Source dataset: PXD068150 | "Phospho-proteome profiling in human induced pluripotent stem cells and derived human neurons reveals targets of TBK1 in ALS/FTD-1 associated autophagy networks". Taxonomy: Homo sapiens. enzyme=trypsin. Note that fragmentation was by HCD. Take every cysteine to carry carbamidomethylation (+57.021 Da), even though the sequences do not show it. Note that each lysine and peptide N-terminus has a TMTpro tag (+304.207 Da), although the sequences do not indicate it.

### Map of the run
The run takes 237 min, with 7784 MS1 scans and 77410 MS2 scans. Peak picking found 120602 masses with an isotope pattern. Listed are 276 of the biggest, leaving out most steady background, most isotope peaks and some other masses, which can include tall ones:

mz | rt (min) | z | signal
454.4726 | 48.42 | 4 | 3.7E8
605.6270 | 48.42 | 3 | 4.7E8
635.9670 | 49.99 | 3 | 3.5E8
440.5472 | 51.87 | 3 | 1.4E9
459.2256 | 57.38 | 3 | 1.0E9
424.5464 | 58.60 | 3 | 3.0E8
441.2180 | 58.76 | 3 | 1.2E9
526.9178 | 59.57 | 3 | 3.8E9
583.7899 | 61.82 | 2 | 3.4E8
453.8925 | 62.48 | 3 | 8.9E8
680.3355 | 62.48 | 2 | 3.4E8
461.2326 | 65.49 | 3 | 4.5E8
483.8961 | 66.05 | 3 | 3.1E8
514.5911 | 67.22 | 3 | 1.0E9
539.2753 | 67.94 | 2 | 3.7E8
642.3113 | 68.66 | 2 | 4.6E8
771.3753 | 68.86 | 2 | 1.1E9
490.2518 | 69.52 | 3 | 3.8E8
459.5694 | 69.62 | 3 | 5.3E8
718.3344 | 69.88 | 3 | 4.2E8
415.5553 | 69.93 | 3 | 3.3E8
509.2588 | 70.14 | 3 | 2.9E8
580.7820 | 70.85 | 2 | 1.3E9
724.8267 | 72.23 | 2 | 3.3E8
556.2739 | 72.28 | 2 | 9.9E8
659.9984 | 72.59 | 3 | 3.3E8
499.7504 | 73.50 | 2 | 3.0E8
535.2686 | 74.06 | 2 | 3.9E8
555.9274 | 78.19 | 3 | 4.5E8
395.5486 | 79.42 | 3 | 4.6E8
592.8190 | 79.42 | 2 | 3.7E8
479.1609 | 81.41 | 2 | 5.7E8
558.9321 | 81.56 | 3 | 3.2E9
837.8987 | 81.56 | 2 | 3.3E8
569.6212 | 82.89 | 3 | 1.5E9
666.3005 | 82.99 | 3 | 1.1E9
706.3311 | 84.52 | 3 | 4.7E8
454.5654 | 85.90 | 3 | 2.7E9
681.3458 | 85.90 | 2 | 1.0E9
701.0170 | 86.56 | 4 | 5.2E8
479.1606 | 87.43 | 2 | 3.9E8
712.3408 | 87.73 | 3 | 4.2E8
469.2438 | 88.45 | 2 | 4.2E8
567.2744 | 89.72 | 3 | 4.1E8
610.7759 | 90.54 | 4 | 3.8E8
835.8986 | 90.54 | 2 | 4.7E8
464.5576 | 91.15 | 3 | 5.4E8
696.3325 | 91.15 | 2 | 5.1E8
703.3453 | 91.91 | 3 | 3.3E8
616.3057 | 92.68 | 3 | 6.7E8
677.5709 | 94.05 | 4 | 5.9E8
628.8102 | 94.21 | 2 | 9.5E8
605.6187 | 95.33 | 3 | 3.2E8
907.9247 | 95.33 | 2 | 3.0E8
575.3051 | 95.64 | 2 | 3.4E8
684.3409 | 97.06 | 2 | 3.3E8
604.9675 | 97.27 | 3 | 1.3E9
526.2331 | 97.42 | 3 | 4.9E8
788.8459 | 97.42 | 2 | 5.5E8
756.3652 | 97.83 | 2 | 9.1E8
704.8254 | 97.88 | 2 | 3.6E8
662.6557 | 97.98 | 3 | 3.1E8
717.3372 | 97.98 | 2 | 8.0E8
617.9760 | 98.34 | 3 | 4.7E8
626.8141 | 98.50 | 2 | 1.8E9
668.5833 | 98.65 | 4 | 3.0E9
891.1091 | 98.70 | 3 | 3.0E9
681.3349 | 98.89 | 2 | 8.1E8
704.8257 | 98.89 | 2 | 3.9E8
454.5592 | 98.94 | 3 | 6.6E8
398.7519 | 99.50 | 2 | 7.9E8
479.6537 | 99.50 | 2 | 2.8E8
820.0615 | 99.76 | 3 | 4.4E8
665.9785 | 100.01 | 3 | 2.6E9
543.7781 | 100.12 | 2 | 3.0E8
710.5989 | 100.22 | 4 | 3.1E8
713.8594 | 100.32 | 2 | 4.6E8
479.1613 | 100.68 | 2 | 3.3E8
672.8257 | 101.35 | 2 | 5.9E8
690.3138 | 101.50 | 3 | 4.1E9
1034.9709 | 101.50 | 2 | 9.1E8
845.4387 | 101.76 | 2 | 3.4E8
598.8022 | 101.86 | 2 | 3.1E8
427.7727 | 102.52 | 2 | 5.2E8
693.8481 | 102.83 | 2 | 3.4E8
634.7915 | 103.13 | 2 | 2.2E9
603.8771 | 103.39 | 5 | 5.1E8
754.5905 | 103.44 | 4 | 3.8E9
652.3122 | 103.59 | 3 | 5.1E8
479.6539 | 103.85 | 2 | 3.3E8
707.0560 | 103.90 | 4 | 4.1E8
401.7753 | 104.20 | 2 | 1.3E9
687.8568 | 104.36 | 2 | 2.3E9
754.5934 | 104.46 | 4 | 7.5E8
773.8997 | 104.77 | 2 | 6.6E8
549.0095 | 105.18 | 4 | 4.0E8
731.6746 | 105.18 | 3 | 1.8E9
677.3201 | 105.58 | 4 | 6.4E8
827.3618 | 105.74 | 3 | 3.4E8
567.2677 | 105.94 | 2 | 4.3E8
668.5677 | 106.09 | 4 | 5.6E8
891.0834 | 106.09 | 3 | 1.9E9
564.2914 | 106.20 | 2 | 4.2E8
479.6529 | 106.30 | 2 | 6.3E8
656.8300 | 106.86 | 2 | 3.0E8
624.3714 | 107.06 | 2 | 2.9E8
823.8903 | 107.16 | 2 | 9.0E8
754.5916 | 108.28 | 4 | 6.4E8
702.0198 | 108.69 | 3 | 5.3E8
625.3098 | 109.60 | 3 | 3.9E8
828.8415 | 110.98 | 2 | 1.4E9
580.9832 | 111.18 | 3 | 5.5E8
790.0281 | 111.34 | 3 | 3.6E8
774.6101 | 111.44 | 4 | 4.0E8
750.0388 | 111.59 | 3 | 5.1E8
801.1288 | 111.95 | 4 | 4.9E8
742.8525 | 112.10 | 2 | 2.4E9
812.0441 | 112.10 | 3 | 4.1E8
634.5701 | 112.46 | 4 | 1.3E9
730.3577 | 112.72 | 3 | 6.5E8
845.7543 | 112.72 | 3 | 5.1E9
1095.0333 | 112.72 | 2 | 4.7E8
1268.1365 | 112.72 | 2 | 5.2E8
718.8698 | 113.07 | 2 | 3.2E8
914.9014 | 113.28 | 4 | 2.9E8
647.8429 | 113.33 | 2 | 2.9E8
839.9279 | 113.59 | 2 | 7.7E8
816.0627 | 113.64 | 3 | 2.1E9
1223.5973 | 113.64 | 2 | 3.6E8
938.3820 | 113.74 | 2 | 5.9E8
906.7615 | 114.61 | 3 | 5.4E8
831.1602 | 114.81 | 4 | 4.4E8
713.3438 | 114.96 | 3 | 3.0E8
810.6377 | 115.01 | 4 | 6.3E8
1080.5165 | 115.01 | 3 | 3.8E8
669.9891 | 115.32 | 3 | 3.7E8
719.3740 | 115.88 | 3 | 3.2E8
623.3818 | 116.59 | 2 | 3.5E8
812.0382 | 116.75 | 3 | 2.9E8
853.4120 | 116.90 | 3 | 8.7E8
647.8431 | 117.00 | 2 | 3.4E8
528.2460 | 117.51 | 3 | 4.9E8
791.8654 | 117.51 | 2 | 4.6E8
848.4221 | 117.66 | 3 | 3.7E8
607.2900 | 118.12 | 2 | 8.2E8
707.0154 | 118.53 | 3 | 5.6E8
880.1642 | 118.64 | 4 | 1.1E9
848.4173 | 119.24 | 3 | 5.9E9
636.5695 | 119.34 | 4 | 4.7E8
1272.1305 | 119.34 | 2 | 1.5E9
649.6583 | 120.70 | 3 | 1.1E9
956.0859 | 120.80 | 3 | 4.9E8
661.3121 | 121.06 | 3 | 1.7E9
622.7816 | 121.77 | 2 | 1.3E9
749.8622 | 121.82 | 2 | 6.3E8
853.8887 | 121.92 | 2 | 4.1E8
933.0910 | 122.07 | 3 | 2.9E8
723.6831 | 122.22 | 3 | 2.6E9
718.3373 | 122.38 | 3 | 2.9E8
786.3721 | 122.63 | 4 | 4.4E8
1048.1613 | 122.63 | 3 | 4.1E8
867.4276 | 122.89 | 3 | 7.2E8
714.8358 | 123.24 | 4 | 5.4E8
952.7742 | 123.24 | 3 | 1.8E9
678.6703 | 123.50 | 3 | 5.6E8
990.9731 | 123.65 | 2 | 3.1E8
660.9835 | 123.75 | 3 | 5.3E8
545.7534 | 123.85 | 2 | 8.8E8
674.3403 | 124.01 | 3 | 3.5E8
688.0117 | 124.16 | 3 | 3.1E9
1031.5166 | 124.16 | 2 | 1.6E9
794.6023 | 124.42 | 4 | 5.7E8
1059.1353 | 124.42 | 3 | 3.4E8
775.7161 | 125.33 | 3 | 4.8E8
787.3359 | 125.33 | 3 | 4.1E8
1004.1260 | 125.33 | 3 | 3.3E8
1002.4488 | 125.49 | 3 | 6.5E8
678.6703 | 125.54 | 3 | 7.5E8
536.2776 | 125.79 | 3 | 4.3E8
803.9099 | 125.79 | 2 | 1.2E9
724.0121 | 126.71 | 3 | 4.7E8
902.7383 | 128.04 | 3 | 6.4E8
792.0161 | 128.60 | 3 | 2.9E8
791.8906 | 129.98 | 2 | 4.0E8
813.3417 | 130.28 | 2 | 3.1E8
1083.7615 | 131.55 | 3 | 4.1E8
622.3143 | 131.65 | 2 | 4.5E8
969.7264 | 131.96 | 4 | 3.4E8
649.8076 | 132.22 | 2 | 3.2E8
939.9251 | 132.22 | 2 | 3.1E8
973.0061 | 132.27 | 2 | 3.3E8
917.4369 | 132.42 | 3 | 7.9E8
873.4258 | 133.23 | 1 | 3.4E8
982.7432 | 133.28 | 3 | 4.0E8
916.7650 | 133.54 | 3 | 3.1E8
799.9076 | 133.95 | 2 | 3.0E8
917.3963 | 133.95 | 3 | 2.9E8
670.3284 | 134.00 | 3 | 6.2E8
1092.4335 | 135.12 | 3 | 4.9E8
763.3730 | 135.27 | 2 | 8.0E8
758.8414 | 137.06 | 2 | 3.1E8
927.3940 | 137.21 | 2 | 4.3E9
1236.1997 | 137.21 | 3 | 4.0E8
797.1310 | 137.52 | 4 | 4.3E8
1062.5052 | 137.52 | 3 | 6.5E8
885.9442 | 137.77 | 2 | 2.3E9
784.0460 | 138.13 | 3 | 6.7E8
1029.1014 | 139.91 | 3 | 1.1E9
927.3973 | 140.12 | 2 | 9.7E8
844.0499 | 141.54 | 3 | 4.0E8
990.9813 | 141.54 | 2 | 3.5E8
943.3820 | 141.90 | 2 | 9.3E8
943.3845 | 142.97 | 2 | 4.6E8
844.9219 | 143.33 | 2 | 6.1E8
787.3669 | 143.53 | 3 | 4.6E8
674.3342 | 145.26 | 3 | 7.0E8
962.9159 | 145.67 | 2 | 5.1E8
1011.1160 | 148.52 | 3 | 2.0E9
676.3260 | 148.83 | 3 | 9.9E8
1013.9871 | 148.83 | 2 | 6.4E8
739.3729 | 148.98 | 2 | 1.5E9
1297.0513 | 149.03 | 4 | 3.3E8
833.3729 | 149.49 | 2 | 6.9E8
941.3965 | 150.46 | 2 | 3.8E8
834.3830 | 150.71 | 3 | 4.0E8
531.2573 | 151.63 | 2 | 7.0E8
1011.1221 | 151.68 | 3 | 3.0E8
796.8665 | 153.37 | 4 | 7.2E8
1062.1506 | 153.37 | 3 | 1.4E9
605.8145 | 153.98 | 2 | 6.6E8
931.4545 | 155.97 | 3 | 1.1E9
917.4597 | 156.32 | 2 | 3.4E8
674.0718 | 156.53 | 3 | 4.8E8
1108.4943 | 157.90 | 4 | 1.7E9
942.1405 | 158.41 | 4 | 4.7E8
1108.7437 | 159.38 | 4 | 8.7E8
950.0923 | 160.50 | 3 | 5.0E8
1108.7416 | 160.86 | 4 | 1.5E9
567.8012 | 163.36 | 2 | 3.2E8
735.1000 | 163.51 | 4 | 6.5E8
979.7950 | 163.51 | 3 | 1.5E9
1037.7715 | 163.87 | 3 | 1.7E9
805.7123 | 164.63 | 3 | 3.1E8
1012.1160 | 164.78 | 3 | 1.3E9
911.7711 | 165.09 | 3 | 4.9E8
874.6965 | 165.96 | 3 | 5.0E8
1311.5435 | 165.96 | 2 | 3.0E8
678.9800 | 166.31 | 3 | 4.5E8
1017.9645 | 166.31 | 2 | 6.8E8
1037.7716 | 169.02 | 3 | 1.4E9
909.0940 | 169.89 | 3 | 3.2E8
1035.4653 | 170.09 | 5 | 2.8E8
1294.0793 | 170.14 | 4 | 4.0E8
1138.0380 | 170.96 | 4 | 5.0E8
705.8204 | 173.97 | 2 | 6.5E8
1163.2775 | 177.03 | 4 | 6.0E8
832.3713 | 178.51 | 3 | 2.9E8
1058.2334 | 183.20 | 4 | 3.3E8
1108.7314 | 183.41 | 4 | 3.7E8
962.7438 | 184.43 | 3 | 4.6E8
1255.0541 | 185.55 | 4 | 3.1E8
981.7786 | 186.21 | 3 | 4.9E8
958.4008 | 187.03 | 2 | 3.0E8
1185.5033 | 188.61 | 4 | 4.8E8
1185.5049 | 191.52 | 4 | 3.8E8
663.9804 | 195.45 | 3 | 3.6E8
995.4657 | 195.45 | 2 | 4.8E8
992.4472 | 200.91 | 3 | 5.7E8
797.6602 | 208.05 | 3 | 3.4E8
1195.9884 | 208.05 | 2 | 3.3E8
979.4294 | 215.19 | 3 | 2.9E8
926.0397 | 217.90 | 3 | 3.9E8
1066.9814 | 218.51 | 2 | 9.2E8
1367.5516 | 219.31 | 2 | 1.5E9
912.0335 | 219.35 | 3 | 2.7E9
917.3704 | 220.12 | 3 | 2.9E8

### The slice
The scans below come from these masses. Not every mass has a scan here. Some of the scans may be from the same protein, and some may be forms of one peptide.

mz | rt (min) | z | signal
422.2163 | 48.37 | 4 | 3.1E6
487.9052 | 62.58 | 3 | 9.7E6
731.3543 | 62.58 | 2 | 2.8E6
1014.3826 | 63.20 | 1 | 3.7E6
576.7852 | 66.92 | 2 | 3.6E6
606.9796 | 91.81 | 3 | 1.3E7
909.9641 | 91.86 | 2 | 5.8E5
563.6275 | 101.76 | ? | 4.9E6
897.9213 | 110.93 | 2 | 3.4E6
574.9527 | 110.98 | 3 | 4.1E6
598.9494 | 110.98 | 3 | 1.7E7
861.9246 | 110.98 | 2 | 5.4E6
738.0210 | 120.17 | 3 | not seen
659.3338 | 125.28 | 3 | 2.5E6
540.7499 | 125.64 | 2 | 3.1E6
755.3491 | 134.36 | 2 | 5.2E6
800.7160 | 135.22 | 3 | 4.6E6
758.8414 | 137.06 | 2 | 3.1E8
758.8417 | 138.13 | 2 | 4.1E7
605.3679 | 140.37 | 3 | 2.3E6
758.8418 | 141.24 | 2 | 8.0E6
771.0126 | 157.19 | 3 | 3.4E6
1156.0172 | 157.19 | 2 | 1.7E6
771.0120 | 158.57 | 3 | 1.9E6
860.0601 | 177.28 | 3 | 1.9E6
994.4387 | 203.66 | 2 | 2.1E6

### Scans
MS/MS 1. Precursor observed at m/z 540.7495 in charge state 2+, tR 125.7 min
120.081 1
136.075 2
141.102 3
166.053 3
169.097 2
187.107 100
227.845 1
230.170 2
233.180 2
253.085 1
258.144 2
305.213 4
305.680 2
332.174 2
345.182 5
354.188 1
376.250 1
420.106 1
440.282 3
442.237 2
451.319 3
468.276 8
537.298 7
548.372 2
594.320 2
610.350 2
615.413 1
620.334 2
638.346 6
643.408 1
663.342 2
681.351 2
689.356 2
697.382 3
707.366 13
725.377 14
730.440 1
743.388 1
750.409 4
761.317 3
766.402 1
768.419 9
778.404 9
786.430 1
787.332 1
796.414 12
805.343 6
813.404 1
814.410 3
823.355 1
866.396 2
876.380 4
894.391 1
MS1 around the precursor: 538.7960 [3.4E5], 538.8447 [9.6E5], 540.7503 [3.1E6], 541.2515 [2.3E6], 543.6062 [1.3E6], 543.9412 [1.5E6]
Explained peaks: y2 +PA at 187.11, y3 +A at 258.14, b1 +Y at 468.28, b4 +S[+79.9663]TS at 823.36, b5 +A at 894.39, y2-H2O at 169.10, b2-H3PO4 at 537.30, b3-H3PO4 at 638.35, b4-H3PO4 at 725.38, b4-H2O at 805.34, b5-H3PO4 at 796.41, b5-H2O at 876.38, a1 at 440.28, a5 at 866.40, immonium Y at 136.08, cleaved tag at 305.21
Top candidate: YS[+79.9663]TSAPA, fairly high, 90%; YST[+79.9663]SAPA, very low, 10%
The site of the modification is ambiguous.

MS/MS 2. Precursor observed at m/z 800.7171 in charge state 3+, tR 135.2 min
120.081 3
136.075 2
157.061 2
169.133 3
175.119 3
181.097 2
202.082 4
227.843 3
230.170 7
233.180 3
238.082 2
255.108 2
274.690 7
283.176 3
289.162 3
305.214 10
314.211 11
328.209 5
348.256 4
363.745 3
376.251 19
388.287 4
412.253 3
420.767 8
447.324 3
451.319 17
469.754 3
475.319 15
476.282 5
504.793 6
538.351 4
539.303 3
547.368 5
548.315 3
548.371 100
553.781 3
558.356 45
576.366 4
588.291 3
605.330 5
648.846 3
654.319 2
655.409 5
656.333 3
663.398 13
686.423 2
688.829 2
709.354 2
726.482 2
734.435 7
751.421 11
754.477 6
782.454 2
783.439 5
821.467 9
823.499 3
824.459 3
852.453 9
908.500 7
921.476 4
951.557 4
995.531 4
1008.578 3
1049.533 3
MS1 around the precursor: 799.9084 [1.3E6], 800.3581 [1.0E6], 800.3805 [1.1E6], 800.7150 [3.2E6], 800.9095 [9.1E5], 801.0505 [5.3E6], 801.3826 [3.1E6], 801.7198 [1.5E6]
Explained peaks: y1 +K at 451.32, y2 +P at 548.37, y2^2+ at 274.69, y3 +D at 663.40, y4 +A at 734.44, y5 +S at 821.47, y6 +S at 908.50, y7 +S at 995.53, b1 +A at 376.25, b2 +V at 475.32, b3 +T[+79.9663] at 656.33, b5 +PV at 852.45, b3-H3PO4 at 558.36, b4-H3PO4 at 655.41, b5-H3PO4 at 754.48, b6-H3PO4 at 921.48, b7-H3PO4 at 1049.53, a1 at 348.26, a2 at 447.32, a5 at 824.46, int(SN) at 202.08, cleaved tag at 305.21
Top candidate: AVT[+79.9663]PVS[+79.9663]QGSNSSSADPK, fairly high, 95%

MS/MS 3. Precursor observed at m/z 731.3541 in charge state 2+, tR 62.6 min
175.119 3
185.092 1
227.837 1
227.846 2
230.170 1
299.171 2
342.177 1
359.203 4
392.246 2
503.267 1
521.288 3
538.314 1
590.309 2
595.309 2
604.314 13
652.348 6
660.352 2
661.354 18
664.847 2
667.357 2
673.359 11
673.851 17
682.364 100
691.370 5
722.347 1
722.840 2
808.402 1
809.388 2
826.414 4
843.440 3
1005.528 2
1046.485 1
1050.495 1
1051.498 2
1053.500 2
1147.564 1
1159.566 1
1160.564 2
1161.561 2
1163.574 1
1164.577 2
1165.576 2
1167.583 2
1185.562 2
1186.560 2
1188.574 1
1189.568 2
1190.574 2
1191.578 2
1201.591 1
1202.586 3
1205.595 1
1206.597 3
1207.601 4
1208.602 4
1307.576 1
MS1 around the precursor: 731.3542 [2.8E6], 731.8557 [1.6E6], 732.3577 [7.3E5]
Explained peaks: y1 +R at 175.12, y3 +PS at 359.20, b1 +S at 392.25, b2 +E at 521.29, y3-NH3 at 342.18, y8-H3PO4 at 843.44, b3-H3PO4 at 590.31, b4-H3PO4 at 691.37, b7-H3PO4 at 1005.53, b7-H3PO4^2+ at 503.27, b9-H3PO4^2+ at 595.31, parent-H3PO4^2+ at 682.36, parent-H2O^2+ at 722.35, parent-NH3^2+ at 722.84, int(PS) at 185.09
Top candidate: SES[+79.9663]TSARPSR, low, 50%; SESTS[+79.9663]ARPSR, very low, 30%; SEST[+79.9663]SARPSR, very low, 20%
The site of the modification is ambiguous.

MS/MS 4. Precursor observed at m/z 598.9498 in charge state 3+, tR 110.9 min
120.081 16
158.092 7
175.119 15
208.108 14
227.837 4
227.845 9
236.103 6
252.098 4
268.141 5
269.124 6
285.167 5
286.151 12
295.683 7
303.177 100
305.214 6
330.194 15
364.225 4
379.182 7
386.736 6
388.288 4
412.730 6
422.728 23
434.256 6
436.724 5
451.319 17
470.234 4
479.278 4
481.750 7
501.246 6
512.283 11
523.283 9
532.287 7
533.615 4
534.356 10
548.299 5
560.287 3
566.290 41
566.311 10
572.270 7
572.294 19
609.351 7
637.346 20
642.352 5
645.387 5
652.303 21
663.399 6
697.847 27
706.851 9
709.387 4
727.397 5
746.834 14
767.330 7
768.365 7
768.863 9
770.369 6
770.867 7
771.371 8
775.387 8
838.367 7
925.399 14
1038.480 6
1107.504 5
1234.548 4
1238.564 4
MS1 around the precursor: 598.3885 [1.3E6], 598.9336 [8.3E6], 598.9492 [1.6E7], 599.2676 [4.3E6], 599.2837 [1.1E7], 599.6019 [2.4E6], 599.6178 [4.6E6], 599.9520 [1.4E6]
Explained peaks: y1 +R at 175.12, y2 +Q at 303.18, y5 +SFD at 652.30, y6 +D at 767.33, y7 +A at 838.37, y8 +S at 925.40, y9 +I at 1038.48, b1 +E at 434.26, b2^2+ +R at 295.68, b3^2+ +S[+79.9663] at 379.18, b7^2+ at 572.27, b10^2+ +SFD at 746.83, y1-NH3 at 158.09, y2-H2O at 285.17, y2-NH3 at 286.15, y10-H3PO4 at 1107.50, b3-H3PO4^2+ at 330.19, b4-H3PO4^2+ at 386.74, b5-H2O^2+ at 470.23, b7-H3PO4^2+ at 523.28, b10-H3PO4^2+ at 697.85, parent-H3PO4^3+ at 566.29, immonium F at 120.08, cleaved tag at 305.21
Top candidate: ERS[+79.9663]ISADSFDQR, high, 99%

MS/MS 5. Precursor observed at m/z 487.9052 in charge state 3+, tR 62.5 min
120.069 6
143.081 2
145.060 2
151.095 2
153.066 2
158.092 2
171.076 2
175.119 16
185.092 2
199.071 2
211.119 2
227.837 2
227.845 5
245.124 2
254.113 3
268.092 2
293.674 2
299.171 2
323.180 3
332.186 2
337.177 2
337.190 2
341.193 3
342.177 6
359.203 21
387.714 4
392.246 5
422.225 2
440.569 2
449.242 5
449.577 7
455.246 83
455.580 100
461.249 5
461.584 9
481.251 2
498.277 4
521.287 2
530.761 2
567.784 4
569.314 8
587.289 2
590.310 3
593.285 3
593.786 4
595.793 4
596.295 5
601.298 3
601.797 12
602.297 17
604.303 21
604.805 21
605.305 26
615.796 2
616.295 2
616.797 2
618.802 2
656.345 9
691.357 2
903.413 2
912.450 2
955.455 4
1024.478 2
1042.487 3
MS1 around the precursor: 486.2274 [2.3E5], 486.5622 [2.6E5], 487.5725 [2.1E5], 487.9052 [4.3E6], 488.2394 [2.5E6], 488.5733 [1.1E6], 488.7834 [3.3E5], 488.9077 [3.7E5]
Explained peaks: y1 +R at 175.12, y3 +PS at 359.20, y5^2+ +AR at 293.67, y6^2+ +S at 337.19, y7^2+ +T at 387.71, b1 +S at 392.25, b2 +E at 521.29, y1-NH3 at 158.09, y2-NH3 at 245.12, y3-H2O at 341.19, y3-NH3 at 342.18, y4-NH3 at 498.28, y5-NH3 at 569.31, y6-NH3 at 656.35, y8-H3PO4^2+ at 422.23, b3-H3PO4 at 590.31, b4-H3PO4 at 691.36, parent-H3PO4^3+ at 455.25, parent-H3PO4^3+ isotope at 455.58
Top candidate: SES[+79.9663]TSARPSR, high, 98%

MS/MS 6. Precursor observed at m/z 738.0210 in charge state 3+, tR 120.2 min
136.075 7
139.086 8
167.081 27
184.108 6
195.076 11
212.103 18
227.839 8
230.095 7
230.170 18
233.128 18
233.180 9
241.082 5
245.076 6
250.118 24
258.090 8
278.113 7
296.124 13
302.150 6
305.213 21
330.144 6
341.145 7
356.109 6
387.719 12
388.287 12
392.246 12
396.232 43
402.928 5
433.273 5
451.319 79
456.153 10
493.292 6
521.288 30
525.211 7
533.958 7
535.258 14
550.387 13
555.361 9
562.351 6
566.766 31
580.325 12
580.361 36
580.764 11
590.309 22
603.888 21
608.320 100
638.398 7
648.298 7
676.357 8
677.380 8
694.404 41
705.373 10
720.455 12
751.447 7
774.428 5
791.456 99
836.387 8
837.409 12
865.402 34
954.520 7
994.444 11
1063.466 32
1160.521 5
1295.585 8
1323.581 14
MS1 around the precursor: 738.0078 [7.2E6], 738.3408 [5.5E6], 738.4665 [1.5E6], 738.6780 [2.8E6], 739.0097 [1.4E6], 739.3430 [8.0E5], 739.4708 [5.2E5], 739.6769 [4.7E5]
Explained peaks: y1 +K at 451.32, y2 +E at 580.36, b1 +Q at 433.27, b3 +NE at 676.36, b4 +C at 836.39, y2-H2O at 562.35, y8-H3PO4^2+ at 590.31, cleaved tag at 305.21
Top candidate: QNECVS[+79.9663]EISNSEK, low, 40%; QNECVSEISNS[+79.9663]EK, very low, 35%; QNECVSEIS[+79.9663]NSEK, very low, 20%
The site of the modification is ambiguous.

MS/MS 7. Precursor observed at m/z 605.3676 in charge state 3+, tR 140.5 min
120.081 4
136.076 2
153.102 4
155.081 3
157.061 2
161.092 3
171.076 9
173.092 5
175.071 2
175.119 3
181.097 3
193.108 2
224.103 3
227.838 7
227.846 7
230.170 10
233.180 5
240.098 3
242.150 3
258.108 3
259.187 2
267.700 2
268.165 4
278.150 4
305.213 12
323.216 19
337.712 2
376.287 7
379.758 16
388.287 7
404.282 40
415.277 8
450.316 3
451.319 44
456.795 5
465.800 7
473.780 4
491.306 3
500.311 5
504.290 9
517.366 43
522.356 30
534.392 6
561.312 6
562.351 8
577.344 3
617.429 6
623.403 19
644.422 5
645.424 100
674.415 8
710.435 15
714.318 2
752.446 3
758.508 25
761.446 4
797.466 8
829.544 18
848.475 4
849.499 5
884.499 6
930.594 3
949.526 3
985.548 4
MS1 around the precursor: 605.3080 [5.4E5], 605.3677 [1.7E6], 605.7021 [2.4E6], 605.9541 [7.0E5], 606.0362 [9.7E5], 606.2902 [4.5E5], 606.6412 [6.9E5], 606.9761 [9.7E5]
Explained peaks: y1 +K at 451.32, y2 +A at 522.36, y3 +T at 623.40, y4 +S at 710.44, y5 +S at 797.47, y6 +S at 884.50, y7 +T at 985.55, b1 +V at 404.28, b2 +I at 517.37, b3 +Q at 645.42, b4 +I at 758.51, b5 +A at 829.54, b6 +T at 930.59, a1 at 376.29, a3 at 617.43, int(AT-H2O) at 155.08, int(SS-H2O) at 157.06, int(AT) at 173.09, int(SS) at 175.07, int(IQ) at 242.15, cleaved tag at 305.21
Top candidate: VIQIATSSSTAK, high, 99%

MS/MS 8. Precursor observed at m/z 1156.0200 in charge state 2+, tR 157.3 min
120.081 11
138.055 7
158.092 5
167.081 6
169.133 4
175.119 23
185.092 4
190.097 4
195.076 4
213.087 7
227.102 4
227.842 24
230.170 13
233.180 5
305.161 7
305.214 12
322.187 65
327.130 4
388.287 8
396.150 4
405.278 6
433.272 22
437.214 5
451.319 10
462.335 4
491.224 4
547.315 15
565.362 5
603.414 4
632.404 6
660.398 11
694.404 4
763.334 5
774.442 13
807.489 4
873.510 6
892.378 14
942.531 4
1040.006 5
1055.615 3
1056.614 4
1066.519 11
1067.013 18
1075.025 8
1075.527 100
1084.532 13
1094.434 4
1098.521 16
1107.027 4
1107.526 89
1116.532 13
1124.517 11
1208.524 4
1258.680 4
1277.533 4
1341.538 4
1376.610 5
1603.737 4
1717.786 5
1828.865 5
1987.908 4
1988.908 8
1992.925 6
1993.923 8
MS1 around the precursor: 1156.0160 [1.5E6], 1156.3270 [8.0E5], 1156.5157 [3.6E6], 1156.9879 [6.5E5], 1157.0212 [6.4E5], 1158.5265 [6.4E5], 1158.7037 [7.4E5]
Explained peaks: y1 +R at 175.12, y2 +F at 322.19, y3 +D at 437.21, b1 +Q at 433.27, b2 +N at 547.32, b3 +L at 660.40, b4 +N at 774.44, b5 +V at 873.51, y1-NH3 at 158.09, y2-NH3 at 305.16, y6-CH4SO at 763.33, y7-CH4SO at 892.38, y9-CH4SO at 1094.43, b6-H3PO4 at 942.53, b7-H3PO4 at 1055.62, a1 at 405.28, a3 at 632.40, parent-H3PO4^2+ at 1107.03, immonium F at 120.08, cleaved tag at 305.21, b7-H3PO4 isotope at 1056.61
Top candidate: QNLNVS[+79.9663]LSDEM[+15.9949]NEDFR, medium, 65%; QNLNVSLS[+79.9663]DEM[+15.9949]NEDFR, very low, 35%
The site of the modification is ambiguous.

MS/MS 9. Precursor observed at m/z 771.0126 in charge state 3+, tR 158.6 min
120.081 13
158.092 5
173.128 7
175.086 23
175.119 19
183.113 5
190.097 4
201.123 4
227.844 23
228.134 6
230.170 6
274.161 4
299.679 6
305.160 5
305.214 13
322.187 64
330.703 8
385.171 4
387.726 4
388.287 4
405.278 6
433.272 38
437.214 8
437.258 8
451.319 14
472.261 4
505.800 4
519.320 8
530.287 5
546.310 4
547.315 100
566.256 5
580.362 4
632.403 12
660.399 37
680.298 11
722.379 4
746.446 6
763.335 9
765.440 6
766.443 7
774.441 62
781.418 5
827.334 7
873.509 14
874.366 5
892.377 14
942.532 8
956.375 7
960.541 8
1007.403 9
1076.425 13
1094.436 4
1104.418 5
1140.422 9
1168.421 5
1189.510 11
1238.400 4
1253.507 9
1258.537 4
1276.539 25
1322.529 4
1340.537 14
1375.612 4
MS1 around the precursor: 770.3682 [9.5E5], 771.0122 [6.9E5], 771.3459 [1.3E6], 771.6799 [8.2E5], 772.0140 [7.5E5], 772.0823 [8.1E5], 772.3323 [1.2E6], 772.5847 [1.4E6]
Explained peaks: y1 +R at 175.12, y2 +F at 322.19, y3 +D at 437.21, y4 +E at 566.26, y5 +N at 680.30, y6 +M[+15.9949] at 827.33, y7 +E at 956.38, y9 +S[+79.9663]D at 1238.40, b1 +Q at 433.27, b2 +N at 547.32, b3 +L at 660.40, b4 +N at 774.44, b5 +V at 873.51, b6 +S at 960.54, y1-NH3 at 158.09, y2-NH3 at 305.16, y6-CH4SO at 763.34, y7-CH4SO at 892.38, y8-CH4SO at 1007.40, y9-H3PO4 at 1140.42, y10-H3PO4 at 1253.51, y11-H3PO4 at 1340.54, b2-NH3 at 530.29, b6-H2O at 942.53, a1 at 405.28, a2 at 519.32, a3 at 632.40, a4 at 746.45, int(SL-CO) at 173.13, int(SL-H2O) at 183.11, int(SL) at 201.12, int(NL) at 228.13, immonium F at 120.08, cleaved tag at 305.21
Top candidate: QNLNVSLS[+79.9663]DEM[+15.9949]NEDFR, high, 99%

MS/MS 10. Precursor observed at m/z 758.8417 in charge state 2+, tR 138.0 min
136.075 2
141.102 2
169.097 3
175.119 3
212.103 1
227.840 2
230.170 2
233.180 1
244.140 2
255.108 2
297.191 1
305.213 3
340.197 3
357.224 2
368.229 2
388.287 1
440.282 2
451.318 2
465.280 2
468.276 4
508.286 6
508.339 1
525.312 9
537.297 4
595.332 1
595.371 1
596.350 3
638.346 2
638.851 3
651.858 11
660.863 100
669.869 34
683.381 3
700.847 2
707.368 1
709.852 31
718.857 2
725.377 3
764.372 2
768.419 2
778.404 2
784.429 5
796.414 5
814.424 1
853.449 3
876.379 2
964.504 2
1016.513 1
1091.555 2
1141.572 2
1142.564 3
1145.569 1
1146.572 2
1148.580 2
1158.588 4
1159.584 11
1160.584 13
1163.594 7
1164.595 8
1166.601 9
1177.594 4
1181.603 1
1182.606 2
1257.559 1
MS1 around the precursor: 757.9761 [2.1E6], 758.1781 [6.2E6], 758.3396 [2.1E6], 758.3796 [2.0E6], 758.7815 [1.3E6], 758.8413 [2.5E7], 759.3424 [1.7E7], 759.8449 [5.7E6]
Explained peaks: y1 +R at 175.12, b1 +Y at 468.28, y2-H3PO4 at 244.14, y3-H3PO4 at 357.22, y5-H3PO4 at 525.31, y6-H3PO4 at 596.35, y7-H3PO4 at 683.38, y8-H3PO4 at 784.43, b2-H3PO4 at 537.30, b3-H3PO4 at 638.35, b4-H3PO4 at 725.38, b5-H3PO4 at 796.41, b5-H2O at 876.38, b7-H3PO4 at 964.50, a1 at 440.28, parent-H3PO4^2+ at 709.85, immonium Y at 136.08, cleaved tag at 305.21
Top candidate: YS[+79.9663]TSAPAIS[+79.9663]R, high, 98%

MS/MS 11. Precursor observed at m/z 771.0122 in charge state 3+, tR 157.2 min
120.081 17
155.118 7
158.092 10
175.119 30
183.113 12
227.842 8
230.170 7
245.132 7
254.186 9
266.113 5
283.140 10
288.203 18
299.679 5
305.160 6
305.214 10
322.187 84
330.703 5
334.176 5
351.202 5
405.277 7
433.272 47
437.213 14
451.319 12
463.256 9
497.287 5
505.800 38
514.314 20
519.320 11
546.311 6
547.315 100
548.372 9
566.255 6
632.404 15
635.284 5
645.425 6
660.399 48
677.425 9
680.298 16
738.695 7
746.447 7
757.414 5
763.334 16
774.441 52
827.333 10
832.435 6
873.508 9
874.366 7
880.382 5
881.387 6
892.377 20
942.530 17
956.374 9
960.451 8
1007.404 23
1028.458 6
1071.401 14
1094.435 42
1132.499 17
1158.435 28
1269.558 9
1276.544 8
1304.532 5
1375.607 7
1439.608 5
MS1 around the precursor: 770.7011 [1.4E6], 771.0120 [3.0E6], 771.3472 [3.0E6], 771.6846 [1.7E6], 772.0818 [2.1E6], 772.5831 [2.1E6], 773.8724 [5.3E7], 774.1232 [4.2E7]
The same precursor as scan 9. A modification may sit on another residue here, which would move the fragments between the two sites. Recurring here: that scan's b5, y1, y2, y3, y4, y5, y6 and y7.
Explained peaks: y1 +R at 175.12, y2 +F at 322.19, y3 +D at 437.21, y4 +E at 566.26, y5 +N at 680.30, y6 +M[+15.9949] at 827.33, y7 +E at 956.37, y8 +D at 1071.40, y9 +S at 1158.44, b1 +Q at 433.27, b2 +N at 547.32, b3 +L at 660.40, b4 +N at 774.44, b5 +V at 873.51, y1-NH3 at 158.09, y2-NH3 at 305.16, y6-CH4SO at 763.33, y7-CH4SO at 892.38, y8-CH4SO at 1007.40, y9-CH4SO at 1094.44, y12-H3PO4 at 1439.61, b4-NH3 at 757.41, b6-H3PO4 at 942.53, a1 at 405.28, a2 at 519.32, a3 at 632.40, a4 at 746.45, immonium F at 120.08, cleaved tag at 305.21
Top candidate: QNLNVS[+79.9663]LSDEM[+15.9949]NEDFR, high, 98%

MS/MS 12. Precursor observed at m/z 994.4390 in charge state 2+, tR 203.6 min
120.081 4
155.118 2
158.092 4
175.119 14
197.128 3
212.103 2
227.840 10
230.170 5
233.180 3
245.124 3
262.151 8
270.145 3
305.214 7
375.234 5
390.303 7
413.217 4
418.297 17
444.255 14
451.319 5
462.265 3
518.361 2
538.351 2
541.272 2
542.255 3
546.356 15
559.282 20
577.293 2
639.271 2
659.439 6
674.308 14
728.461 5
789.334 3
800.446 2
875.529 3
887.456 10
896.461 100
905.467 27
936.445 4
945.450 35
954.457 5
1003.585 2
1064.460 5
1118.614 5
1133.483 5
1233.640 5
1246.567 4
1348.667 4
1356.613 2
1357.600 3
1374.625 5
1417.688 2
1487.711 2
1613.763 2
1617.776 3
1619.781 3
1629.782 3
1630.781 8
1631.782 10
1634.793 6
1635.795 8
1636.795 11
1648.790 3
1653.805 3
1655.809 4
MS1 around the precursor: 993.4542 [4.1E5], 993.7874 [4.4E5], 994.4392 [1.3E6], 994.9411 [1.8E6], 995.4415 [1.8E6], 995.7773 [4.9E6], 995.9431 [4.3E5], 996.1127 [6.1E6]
Explained peaks: y1 +R at 175.12, y2 +S at 262.15, y3 +I at 375.23, b1 +L at 418.30, b2 +Q at 546.36, b3 +L at 659.44, y1-NH3 at 158.09, y2-NH3 at 245.12, y4-H3PO4 at 444.26, y5-H3PO4 at 559.28, y6-H3PO4 at 674.31, y7-H3PO4 at 789.33, y9-H3PO4 at 1064.46, b4-H3PO4 at 728.46, b5-H3PO4 at 875.53, b6-H3PO4 at 1003.59, b7-H3PO4 at 1118.61, b8-H3PO4 at 1233.64, b9-H3PO4 at 1348.67, a1 at 390.30, a2 at 518.36, parent-H3PO4^2+ at 945.45, immonium F at 120.08, cleaved tag at 305.21
Top candidate: LQLS[+79.9663]FQDDDS[+79.9663]ISR, high, 99%

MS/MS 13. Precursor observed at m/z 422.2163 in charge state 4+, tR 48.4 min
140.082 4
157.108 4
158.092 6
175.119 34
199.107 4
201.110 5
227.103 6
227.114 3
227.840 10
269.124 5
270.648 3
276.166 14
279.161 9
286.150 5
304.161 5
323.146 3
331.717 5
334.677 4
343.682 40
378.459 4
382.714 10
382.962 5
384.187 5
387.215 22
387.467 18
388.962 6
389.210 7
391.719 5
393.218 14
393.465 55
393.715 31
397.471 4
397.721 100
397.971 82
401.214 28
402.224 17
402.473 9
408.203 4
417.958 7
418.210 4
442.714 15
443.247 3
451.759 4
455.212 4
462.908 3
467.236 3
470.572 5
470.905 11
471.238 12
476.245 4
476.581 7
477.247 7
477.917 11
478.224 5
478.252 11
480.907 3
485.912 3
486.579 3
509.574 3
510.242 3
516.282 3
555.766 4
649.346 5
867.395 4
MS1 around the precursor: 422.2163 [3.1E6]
Explained peaks: y1 +R at 175.12, y2 +E at 304.16, y3 +P at 401.21, y3^2+ at 201.11, y4^2+ +R at 279.16, y5^2+ +E at 343.68, y6^2+ +E at 408.20, y1-H2O at 157.11, y1-NH3 at 158.09, y2-H2O at 286.15, y3-NH3 at 384.19, y4-NH3^2+ at 270.65, y5-H2O^2+ at 334.68, y7-H3PO4^2+ at 442.71, b5-H3PO4^2+ at 451.76, b6-H3PO4^2+ at 516.28, parent-H3PO4^4+ at 397.72, parent-NH3^4+ at 417.96, parent-H3PO4^4+ isotope at 397.97, parent-NH3^4+ isotope at 418.21
Top candidate: RSRS[+79.9663]EERPER, medium, 65%; RS[+79.9663]RSEERPER, very low, 15%
The site of the modification is ambiguous.

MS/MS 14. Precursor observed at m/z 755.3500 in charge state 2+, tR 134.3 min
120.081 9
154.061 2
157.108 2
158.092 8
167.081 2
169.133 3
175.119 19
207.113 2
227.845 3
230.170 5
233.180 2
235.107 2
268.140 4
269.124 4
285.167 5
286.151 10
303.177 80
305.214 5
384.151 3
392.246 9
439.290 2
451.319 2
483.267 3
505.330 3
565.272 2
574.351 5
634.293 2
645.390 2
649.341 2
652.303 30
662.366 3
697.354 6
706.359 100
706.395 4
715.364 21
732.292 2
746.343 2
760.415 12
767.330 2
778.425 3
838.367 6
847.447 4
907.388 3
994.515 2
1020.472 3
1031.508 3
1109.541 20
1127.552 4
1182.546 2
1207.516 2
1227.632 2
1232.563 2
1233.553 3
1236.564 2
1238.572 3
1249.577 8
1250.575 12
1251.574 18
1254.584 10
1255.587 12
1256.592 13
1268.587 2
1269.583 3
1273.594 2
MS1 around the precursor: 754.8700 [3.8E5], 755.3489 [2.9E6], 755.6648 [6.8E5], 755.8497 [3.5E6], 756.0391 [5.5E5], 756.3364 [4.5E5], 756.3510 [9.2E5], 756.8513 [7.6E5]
Compared with scan 4, this peptide measures about 285.14 Da lighter. Shared peaks include scan 4's y1, y2, y5, y6 and y7.
Explained peaks: y1 +R at 175.12, y2 +Q at 303.18, y4 +FD at 565.27, y5 +S at 652.30, y6 +D at 767.33, y7 +A at 838.37, b1 +S at 392.25, b2 +I at 505.33, b8 at 1207.52, y1-H2O at 157.11, y1-NH3 at 158.09, y2-H2O at 285.17, y2-NH3 at 286.15, y5-H2O at 634.29, y8-H3PO4 at 907.39, y9-H3PO4 at 1020.47, b3-H3PO4 at 574.35, b4-H3PO4 at 645.39, b5-H3PO4 at 760.42, b6-H3PO4 at 847.45, b7-H3PO4 at 994.52, b8-H3PO4 at 1109.54, parent-H3PO4^2+ at 706.36, parent-H2O^2+ at 746.34, int(SF-CO) at 207.11, int(SF) at 235.11, immonium F at 120.08, cleaved tag at 305.21
Top candidate: SIS[+79.9663]ADSFDQR, high, 99%

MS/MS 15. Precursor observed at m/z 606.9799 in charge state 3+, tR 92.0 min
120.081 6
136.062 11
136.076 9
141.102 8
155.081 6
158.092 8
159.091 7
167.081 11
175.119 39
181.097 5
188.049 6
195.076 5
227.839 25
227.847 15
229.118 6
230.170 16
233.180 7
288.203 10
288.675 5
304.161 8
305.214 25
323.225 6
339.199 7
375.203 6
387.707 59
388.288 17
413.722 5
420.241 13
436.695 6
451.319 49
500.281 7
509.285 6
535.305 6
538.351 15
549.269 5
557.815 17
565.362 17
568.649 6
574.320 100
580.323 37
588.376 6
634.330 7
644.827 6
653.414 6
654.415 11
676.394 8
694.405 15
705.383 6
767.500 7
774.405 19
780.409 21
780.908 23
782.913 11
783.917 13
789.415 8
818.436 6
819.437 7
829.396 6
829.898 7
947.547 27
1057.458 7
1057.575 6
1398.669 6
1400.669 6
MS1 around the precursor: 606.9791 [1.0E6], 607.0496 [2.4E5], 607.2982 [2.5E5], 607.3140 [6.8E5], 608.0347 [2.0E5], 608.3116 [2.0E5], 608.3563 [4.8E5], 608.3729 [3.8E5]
Explained peaks: y1 +K at 451.32, y2 +N at 565.36, y3 +E at 694.41, y6 +PGV at 947.55, b1 +D at 420.24, b2^2+ +R at 288.68, b3 +E at 705.38, b4^2+ +S[+79.9663] at 436.70, y3-H2O at 676.39, y7-NH3^2+ at 549.27, b4-H3PO4 at 774.41, b4-H3PO4^2+ at 387.71, parent-H3PO4^3+ at 574.32, cleaved tag at 305.21
Top candidate: DRES[+79.9663]PGVENK, high, 99%

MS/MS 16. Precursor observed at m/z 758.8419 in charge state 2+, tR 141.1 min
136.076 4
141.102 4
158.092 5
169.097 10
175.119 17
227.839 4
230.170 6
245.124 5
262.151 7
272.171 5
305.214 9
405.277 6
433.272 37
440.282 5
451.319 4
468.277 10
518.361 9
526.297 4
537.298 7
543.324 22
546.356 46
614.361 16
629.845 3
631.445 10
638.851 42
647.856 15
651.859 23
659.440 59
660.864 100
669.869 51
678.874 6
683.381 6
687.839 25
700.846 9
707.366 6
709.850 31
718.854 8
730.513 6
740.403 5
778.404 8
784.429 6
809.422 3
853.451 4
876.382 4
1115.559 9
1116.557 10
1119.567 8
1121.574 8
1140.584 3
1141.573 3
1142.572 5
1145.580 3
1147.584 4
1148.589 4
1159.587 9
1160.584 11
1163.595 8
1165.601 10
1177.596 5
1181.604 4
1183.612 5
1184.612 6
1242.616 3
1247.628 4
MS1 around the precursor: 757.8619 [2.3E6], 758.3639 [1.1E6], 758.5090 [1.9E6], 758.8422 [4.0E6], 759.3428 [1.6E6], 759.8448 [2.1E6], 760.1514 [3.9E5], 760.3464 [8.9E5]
Explained peaks: y1 +R at 175.12, y2 +S at 262.15, y5 +PAI at 543.32, y6 +A at 614.36, b1 +Y at 468.28, y1-NH3 at 158.09, y2-NH3 at 245.12, y5-NH3 at 526.30, y7-H3PO4 at 683.38, y8-H3PO4 at 784.43, b2-H3PO4 at 537.30, b5-H3PO4 at 876.38, a1 at 440.28, parent-H3PO4^2+ at 709.85, immonium Y at 136.08, cleaved tag at 305.21
Top candidate: YS[+79.9663]TS[+79.9663]APAISR, fairly high, 90%; YS[+79.9663]T[+79.9663]SAPAISR, very low, 5%
The site of the modification is ambiguous.

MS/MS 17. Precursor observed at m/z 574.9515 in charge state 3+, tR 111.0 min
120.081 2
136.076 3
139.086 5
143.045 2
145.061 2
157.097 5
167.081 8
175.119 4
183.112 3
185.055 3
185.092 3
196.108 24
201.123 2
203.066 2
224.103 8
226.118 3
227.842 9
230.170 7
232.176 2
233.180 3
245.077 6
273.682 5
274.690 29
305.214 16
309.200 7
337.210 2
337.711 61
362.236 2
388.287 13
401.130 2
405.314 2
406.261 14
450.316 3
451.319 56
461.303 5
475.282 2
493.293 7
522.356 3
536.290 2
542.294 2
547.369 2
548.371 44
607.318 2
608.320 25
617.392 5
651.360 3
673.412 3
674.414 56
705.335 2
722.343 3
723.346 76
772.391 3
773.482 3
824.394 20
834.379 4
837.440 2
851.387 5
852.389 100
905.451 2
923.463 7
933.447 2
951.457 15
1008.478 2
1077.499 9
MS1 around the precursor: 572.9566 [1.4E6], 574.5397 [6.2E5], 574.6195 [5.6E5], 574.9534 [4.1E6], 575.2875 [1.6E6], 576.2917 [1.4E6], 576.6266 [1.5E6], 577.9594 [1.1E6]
Explained peaks: y1 +K at 451.32, y2 +P at 548.37, y2^2+ at 274.69, y4 +GS[+79.9663] at 772.39, b1 +T at 406.26, b2 +S at 493.29, b3 +D at 608.32, b4 +D at 723.35, b5 +E at 852.39, b6 +V at 951.46, b7 +G at 1008.48, y3-H3PO4 at 617.39, y3-H3PO4^2+ at 309.20, y4-H3PO4 at 674.41, y4-H3PO4^2+ at 337.71, y5-H3PO4 at 773.48, b2-H2O at 475.28, b4-H2O at 705.34, b5-H2O at 834.38, b6-H2O at 933.45, b8-H3PO4 at 1077.50, a5 at 824.39, a6 at 923.46, parent-H3PO4^3+ at 542.29, int(VG) at 157.10, int(SD-H2O) at 185.06, int(SD) at 203.07, int(DE) at 245.08, cleaved tag at 305.21
Top candidate: TSDDEVGS[+79.9663]PK, high, 99%

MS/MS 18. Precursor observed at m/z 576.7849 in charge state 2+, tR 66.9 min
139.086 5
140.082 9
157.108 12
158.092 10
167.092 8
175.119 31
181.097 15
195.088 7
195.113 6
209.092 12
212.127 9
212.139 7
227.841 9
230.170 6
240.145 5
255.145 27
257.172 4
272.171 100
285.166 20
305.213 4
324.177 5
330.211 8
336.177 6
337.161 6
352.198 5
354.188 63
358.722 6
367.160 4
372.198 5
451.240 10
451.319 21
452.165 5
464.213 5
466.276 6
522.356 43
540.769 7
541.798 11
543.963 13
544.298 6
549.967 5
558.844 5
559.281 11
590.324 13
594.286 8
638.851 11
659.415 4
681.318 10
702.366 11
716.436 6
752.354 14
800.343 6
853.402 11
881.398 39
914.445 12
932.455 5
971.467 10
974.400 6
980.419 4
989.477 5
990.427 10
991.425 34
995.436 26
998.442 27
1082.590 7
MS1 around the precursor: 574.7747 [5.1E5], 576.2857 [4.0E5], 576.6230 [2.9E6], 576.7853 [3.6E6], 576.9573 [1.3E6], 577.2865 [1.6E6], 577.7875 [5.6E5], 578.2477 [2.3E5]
Explained peaks: y1 +R at 175.12, y2 +P at 272.17, y5 +SAE at 559.28, b2 +CE at 594.29, b3 +S at 681.32, b4 +A at 752.35, b5 +E at 881.40, y1-H2O at 157.11, y1-NH3 at 158.09, y2-NH3 at 255.15, a5 at 853.40, cleaved tag at 305.21
Top candidate: CESAEPR, high, 98%

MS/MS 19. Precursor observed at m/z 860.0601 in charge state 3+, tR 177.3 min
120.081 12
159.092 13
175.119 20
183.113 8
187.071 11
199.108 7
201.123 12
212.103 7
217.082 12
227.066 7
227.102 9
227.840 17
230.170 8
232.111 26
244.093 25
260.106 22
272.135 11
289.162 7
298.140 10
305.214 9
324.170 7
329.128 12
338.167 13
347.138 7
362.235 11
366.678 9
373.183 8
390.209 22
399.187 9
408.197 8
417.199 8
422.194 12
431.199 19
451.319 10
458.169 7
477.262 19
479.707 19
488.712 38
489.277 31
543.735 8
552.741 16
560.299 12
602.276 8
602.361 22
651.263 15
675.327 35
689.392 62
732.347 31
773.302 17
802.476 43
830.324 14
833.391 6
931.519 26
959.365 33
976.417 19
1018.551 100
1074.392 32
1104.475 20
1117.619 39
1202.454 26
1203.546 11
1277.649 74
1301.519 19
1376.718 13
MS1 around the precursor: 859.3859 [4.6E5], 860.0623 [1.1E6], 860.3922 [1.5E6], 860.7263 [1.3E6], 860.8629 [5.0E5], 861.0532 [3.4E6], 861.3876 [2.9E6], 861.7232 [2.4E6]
Explained peaks: y1 +R at 175.12, y2 +N at 289.16, y3 +T at 390.21, y4 +V at 489.28, y5 +I at 602.36, y6 +S at 689.39, y7 +I at 802.48, y8 +E at 931.52, y9 +S at 1018.55, y10 +V at 1117.62, y11 +C at 1277.65, y12 +V at 1376.72, b1 +G at 362.24, b2 +D at 477.26, b4 +T[+79.9663]D at 773.30, b5 +G at 830.32, b6 +E at 959.37, b7 +D at 1074.39, b8 +Q at 1202.45, b9 +V at 1301.52, y2-NH3 at 272.14, y3-NH3 at 373.18, b3-H3PO4 at 560.30, b4-H3PO4 at 675.33, b5-H3PO4 at 732.35, b7-H3PO4 at 976.42, b8-H3PO4 at 1104.48, b9-H3PO4 at 1203.55, int(IS-H2O) at 183.11, int(GE) at 187.07, int(IS) at 201.12, int(SE) at 217.08, int(VC-CO) at 232.11, int(DQ) at 244.09, int(VC) at 260.11, int(CVS-H2O) at 329.13, int(CVS) at 347.14, int(SEIS) at 417.20, cleaved tag at 305.21
Top candidate: GDT[+79.9663]DGEDQVCVSEISIVTNR, high, 99%

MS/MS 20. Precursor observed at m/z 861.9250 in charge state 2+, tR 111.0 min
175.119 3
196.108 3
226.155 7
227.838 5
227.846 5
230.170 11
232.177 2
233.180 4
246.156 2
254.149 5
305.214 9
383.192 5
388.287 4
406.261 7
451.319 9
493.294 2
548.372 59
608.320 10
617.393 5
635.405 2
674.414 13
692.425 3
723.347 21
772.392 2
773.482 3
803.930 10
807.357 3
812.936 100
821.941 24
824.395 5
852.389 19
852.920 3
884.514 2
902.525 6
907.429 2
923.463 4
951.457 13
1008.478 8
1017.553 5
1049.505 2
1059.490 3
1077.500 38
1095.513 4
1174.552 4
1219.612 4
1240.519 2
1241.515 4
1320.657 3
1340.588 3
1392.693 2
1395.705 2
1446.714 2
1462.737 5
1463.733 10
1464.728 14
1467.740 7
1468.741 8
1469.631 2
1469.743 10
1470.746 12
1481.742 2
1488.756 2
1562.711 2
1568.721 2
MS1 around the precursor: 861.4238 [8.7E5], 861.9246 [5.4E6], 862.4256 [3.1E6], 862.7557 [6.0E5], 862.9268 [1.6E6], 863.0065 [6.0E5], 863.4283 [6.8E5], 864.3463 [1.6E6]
The same neutral mass as scan 17, in a different charge state and at about the same time. Shared peaks include that scan's b3, b4, b5, b6, b7, y1, y2 and y4.
Explained peaks: y1 +K at 451.32, y2 +P at 548.37, y4 +GS[+79.9663] at 772.39, b1 +T at 406.26, b2 +S at 493.29, b3 +D at 608.32, b4 +D at 723.35, b5 +E at 852.39, b6 +V at 951.46, b7 +G at 1008.48, y3-H3PO4 at 617.39, y4-H3PO4 at 674.41, y5-H3PO4 at 773.48, y6-H3PO4 at 902.53, y7-H3PO4 at 1017.55, y9-H3PO4 at 1219.61, b8-H3PO4 at 1077.50, b9-H3PO4 at 1174.55, a5 at 824.40, a6 at 923.46, parent-H3PO4^2+ at 812.94, parent-H2O^2+ at 852.92, cleaved tag at 305.21
Top candidate: TSDDEVGS[+79.9663]PK, high, 99%

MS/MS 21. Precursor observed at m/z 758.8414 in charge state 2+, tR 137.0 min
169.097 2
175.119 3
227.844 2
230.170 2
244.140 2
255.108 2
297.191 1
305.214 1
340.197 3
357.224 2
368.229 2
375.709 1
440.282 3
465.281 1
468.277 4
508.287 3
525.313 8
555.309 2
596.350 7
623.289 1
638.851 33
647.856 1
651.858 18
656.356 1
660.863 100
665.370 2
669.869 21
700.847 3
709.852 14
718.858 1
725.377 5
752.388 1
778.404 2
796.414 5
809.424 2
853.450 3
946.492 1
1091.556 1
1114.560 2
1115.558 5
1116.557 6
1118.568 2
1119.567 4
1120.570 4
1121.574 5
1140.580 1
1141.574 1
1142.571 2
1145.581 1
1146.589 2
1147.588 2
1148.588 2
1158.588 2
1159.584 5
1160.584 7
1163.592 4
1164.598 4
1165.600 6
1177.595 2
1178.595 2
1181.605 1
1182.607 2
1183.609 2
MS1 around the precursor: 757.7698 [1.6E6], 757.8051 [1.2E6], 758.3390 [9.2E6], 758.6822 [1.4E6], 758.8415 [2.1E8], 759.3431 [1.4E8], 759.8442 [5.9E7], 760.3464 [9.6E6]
Explained peaks: y1 +R at 175.12, y5 at 623.29, b1 +Y at 468.28, b2 +S at 555.31, b3 +T at 656.36, y2-H3PO4 at 244.14, y3-H3PO4 at 357.22, y5-H3PO4 at 525.31, y6-H3PO4 at 596.35, b4-H3PO4 at 725.38, b5-H3PO4 at 796.41, a1 at 440.28, parent-H3PO4^2+ at 709.85, cleaved tag at 305.21
Top candidate: YSTS[+79.9663]APAIS[+79.9663]R, high, 98%

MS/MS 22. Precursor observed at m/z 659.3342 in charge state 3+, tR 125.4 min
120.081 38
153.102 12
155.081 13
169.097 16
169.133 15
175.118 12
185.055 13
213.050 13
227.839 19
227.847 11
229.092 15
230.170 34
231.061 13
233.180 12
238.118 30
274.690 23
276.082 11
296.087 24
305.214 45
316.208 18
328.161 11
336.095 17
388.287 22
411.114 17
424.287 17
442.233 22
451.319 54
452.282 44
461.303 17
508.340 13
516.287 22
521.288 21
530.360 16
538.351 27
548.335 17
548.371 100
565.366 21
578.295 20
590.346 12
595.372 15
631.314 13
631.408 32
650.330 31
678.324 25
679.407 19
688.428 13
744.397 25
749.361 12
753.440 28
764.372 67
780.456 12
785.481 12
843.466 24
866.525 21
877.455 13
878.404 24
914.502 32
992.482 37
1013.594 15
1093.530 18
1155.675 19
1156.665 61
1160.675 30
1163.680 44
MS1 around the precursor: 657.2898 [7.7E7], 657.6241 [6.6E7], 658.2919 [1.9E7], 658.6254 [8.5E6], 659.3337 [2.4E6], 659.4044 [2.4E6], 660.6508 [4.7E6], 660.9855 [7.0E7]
Explained peaks: y1 +K at 451.32, y2 +P at 548.37, y2^2+ at 274.69, y5^2+ +PGT[+79.9663] at 442.23, b2 +TD at 521.29, b3 +E at 650.33, b4 +N at 764.37, b5 +I at 877.46, b6 +D at 992.48, b7 +T at 1093.53, y2-H2O at 530.36, y3-H3PO4 at 631.41, y3-H3PO4^2+ at 316.21, y4-H3PO4 at 688.43, y5-H3PO4 at 785.48, int(PGT[+79.9663]) at 336.10, cleaved tag at 305.21
Top candidate: TDENIDTPGT[+79.9663]PK, high, 99%

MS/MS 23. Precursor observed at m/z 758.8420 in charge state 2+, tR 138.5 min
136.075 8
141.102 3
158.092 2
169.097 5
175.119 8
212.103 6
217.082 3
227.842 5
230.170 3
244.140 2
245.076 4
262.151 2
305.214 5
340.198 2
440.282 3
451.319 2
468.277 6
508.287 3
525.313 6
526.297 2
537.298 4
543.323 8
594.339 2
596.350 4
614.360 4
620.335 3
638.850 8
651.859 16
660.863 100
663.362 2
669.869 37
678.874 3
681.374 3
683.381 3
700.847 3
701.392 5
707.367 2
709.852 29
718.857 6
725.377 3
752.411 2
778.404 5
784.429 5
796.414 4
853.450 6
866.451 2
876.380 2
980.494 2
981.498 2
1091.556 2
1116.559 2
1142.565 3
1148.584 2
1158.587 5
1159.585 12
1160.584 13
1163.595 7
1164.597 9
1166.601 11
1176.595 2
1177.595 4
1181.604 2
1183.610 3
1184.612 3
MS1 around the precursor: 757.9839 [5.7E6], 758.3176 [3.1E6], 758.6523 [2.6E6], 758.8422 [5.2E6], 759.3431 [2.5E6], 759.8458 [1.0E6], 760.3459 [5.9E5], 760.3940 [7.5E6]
Same precursor as scan 16, but 3 min earlier. A modification may sit on another residue here, which would move the fragments between the two sites. The peaks in common include that scan's b1, y1, y2, y5 and y6.
Explained peaks: y1 +R at 175.12, y2 +S at 262.15, y5 +PAI at 543.32, y6 +A at 614.36, y7 +S at 701.39, b1 +Y at 468.28, y1-NH3 at 158.09, y2-H2O at 244.14, y5-H2O at 525.31, y5-NH3 at 526.30, y6-H2O at 596.35, y7-H2O at 683.38, y8-H3PO4 at 784.43, b2-H3PO4 at 537.30, b5-H3PO4 at 876.38, a1 at 440.28, parent-H3PO4^2+ at 709.85, immonium Y at 136.08, cleaved tag at 305.21
Top candidate: YS[+79.9663]T[+79.9663]SAPAISR, medium, 75%; YS[+79.9663]TS[+79.9663]APAISR, very low, 20%
The site of the modification is ambiguous.

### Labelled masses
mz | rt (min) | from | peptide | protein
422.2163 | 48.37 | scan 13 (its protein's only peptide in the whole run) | RSRS[+79.9663]EERPER (uncertain) | GRID2IP, if the peptide is right (rests on one peptide)
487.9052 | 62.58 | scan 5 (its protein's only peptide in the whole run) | SES[+79.9663]TSARPSR | RLIM (rests on one peptide)
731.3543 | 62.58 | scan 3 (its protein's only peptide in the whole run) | SES[+79.9663]TSARPSR (site uncertain) | RLIM (rests on one peptide)
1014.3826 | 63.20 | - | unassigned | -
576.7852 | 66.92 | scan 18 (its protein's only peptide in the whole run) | CESAEPR | PRPF6 (rests on one peptide)
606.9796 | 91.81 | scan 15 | DRES[+79.9663]PGVENK | BCL9
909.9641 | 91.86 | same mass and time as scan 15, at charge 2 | DRES[+79.9663]PGVENK | BCL9
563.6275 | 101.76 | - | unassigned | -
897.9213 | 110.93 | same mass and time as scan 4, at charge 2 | ERS[+79.9663]ISADSFDQR | BCL9
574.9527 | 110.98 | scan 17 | TSDDEVGS[+79.9663]PK | AFTPH
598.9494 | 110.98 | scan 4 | ERS[+79.9663]ISADSFDQR | BCL9
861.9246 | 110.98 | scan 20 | TSDDEVGS[+79.9663]PK | AFTPH
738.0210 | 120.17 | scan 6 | QNECVS[+79.9663]EISNSEK (site uncertain) | CEP192
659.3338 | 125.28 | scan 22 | TDENIDTPGT[+79.9663]PK | AFTPH
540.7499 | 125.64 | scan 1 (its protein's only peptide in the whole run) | YS[+79.9663]TSAPA (site uncertain) | CLDN6 (rests on one peptide)
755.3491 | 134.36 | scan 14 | SIS[+79.9663]ADSFDQR | BCL9
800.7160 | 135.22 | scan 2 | AVT[+79.9663]PVS[+79.9663]QGSNSSSADPK | BCL9
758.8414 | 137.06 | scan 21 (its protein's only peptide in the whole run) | YSTS[+79.9663]APAIS[+79.9663]R | CLDN6 (rests on one peptide)
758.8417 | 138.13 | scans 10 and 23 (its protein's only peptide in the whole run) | YS[+79.9663]TSAPAIS[+79.9663]R | CLDN6 (rests on one peptide)
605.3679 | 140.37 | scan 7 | VIQIATSSSTAK | DHX30
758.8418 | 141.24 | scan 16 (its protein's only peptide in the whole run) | YS[+79.9663]TS[+79.9663]APAISR (site uncertain) | CLDN6 (rests on one peptide)
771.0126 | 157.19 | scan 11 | QNLNVS[+79.9663]LSDEM[+15.9949]NEDFR | CEP192
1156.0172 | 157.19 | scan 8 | QNLNVS[+79.9663]LSDEM[+15.9949]NEDFR (site uncertain) | CEP192
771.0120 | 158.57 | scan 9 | QNLNVSLS[+79.9663]DEM[+15.9949]NEDFR | CEP192
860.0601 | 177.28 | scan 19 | GDT[+79.9663]DGEDQVCVSEISIVTNR | AFTPH
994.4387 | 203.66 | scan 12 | LQLS[+79.9663]FQDDDS[+79.9663]ISR | CEP192

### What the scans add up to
- Scans 1, 10, 16, 21 and 23: 2 peptides of Claudin-6 (CLDN6, P56747). These scans cover residues 200-209 of its 220 residues.
- Scans 2, 4, 14 and 15: 4 peptides of B-cell CLL/lymphoma 9 protein (BCL9, O00512). These scans cover residues 100-111, 275-284 and 313-329 of its 1426 residues.
- Scans 6, 8, 9, 11 and 12: 3 peptides of Centrosomal protein of 192 kDa (CEP192, Q8TEP8). These scans cover residues 89-101, 494-509 and 936-948 of its 2537 residues.
- Scans 17, 19, 20 and 22: 3 peptides of Aftiphilin (AFTPH, Q6ULP2). These scans cover residues 289-308, 375-384 and 608-619 of its 936 residues.